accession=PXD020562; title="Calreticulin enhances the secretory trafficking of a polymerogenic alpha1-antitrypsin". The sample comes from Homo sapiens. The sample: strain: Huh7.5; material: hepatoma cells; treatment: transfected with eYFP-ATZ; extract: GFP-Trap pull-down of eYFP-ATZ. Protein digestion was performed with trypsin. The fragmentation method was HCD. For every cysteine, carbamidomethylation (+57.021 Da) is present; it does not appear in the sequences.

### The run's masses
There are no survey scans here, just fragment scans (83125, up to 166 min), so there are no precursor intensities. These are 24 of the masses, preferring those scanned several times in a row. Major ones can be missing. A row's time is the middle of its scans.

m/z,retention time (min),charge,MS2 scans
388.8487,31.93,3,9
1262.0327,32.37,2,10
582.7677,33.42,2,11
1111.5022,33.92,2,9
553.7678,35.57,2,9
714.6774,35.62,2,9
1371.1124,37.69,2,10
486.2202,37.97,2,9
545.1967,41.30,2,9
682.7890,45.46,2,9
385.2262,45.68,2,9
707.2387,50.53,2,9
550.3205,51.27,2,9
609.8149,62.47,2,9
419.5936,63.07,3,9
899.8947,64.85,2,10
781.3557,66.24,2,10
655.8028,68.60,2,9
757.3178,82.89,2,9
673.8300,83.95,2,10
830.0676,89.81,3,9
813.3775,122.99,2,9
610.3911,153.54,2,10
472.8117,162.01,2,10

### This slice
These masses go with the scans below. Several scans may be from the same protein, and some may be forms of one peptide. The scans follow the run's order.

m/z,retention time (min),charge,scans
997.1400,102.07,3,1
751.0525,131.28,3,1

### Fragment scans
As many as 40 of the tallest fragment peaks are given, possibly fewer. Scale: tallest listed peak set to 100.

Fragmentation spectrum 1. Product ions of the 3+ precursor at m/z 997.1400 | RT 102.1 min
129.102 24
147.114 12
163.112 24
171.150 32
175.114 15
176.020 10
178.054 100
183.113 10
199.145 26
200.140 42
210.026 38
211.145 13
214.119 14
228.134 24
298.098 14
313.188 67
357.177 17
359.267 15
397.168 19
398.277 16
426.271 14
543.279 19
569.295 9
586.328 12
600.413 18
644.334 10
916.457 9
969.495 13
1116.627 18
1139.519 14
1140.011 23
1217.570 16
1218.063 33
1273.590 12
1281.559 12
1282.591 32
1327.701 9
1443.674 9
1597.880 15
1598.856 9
Match: VVNIEGVDSN[Deamidated]MCCGTHVSNLSDLQVIK (moderate)
From: Alanyl-tRNA editing protein Aarsd1 (AARSD1, Q9BTE6), if the peptide is right
Peak annotations:
  147.114 y(1)
  359.267 y(3)
  600.413 y(5)
  1116.627 y(10)
  1140.011 y(20)²⁺
  1218.063 y(22)²⁺
  1282.591 y(23)²⁺
  199.145 b(2)
  313.188 b(3)
  426.271 b(4)
  129.102 y(1)-H2O
  1273.590 y(23)-H2O²⁺
  171.150 a(2)
  398.277 a(4)
  357.177 internal-NIE

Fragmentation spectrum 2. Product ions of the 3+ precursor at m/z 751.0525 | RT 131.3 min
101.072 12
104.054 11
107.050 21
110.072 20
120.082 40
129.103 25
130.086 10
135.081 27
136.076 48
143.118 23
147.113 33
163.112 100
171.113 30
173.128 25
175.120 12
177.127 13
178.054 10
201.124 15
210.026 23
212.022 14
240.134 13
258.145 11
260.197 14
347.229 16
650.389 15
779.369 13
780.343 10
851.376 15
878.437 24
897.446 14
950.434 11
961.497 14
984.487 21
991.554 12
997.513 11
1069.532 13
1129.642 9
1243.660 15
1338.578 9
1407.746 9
Match: LGLSDMN[Deamidated]LYDHELVFGVSLK (moderate); else LGLSDMNLYDHELVFGVSLK via the M+1 peak (very low)
The extra dalton could be deamidation or an isotope peak.
From: Bleomycin hydrolase (BLMH, Q13867), if the peptide is right
Peak annotations, taking the likeliest candidate:
  147.113 y(1)
  260.197 y(2)
  347.229 y(3)
  650.389 y(6)
  1243.660 y(11)
  984.487 y(17)²⁺
  1069.532 y(19)²⁺
  171.113 b(2)
  129.103 y(1)-H2O
  130.086 y(1)-NH3
  143.118 a(2)
  240.134 internal-GLS-H2O
  258.145 internal-GLS
  104.054 immonium M
  110.072 immonium H
  120.082 immonium F
  136.076 immonium Y

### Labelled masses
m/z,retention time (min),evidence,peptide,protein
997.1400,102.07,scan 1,VVNIEGVDSN[Deamidated]MCCGTHVSNLSDLQVIK (uncertain),"AARSD1, if the peptide is right"
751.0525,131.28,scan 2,LGLSDMN[Deamidated]LYDHELVFGVSLK (uncertain),"BLMH, if the peptide is right"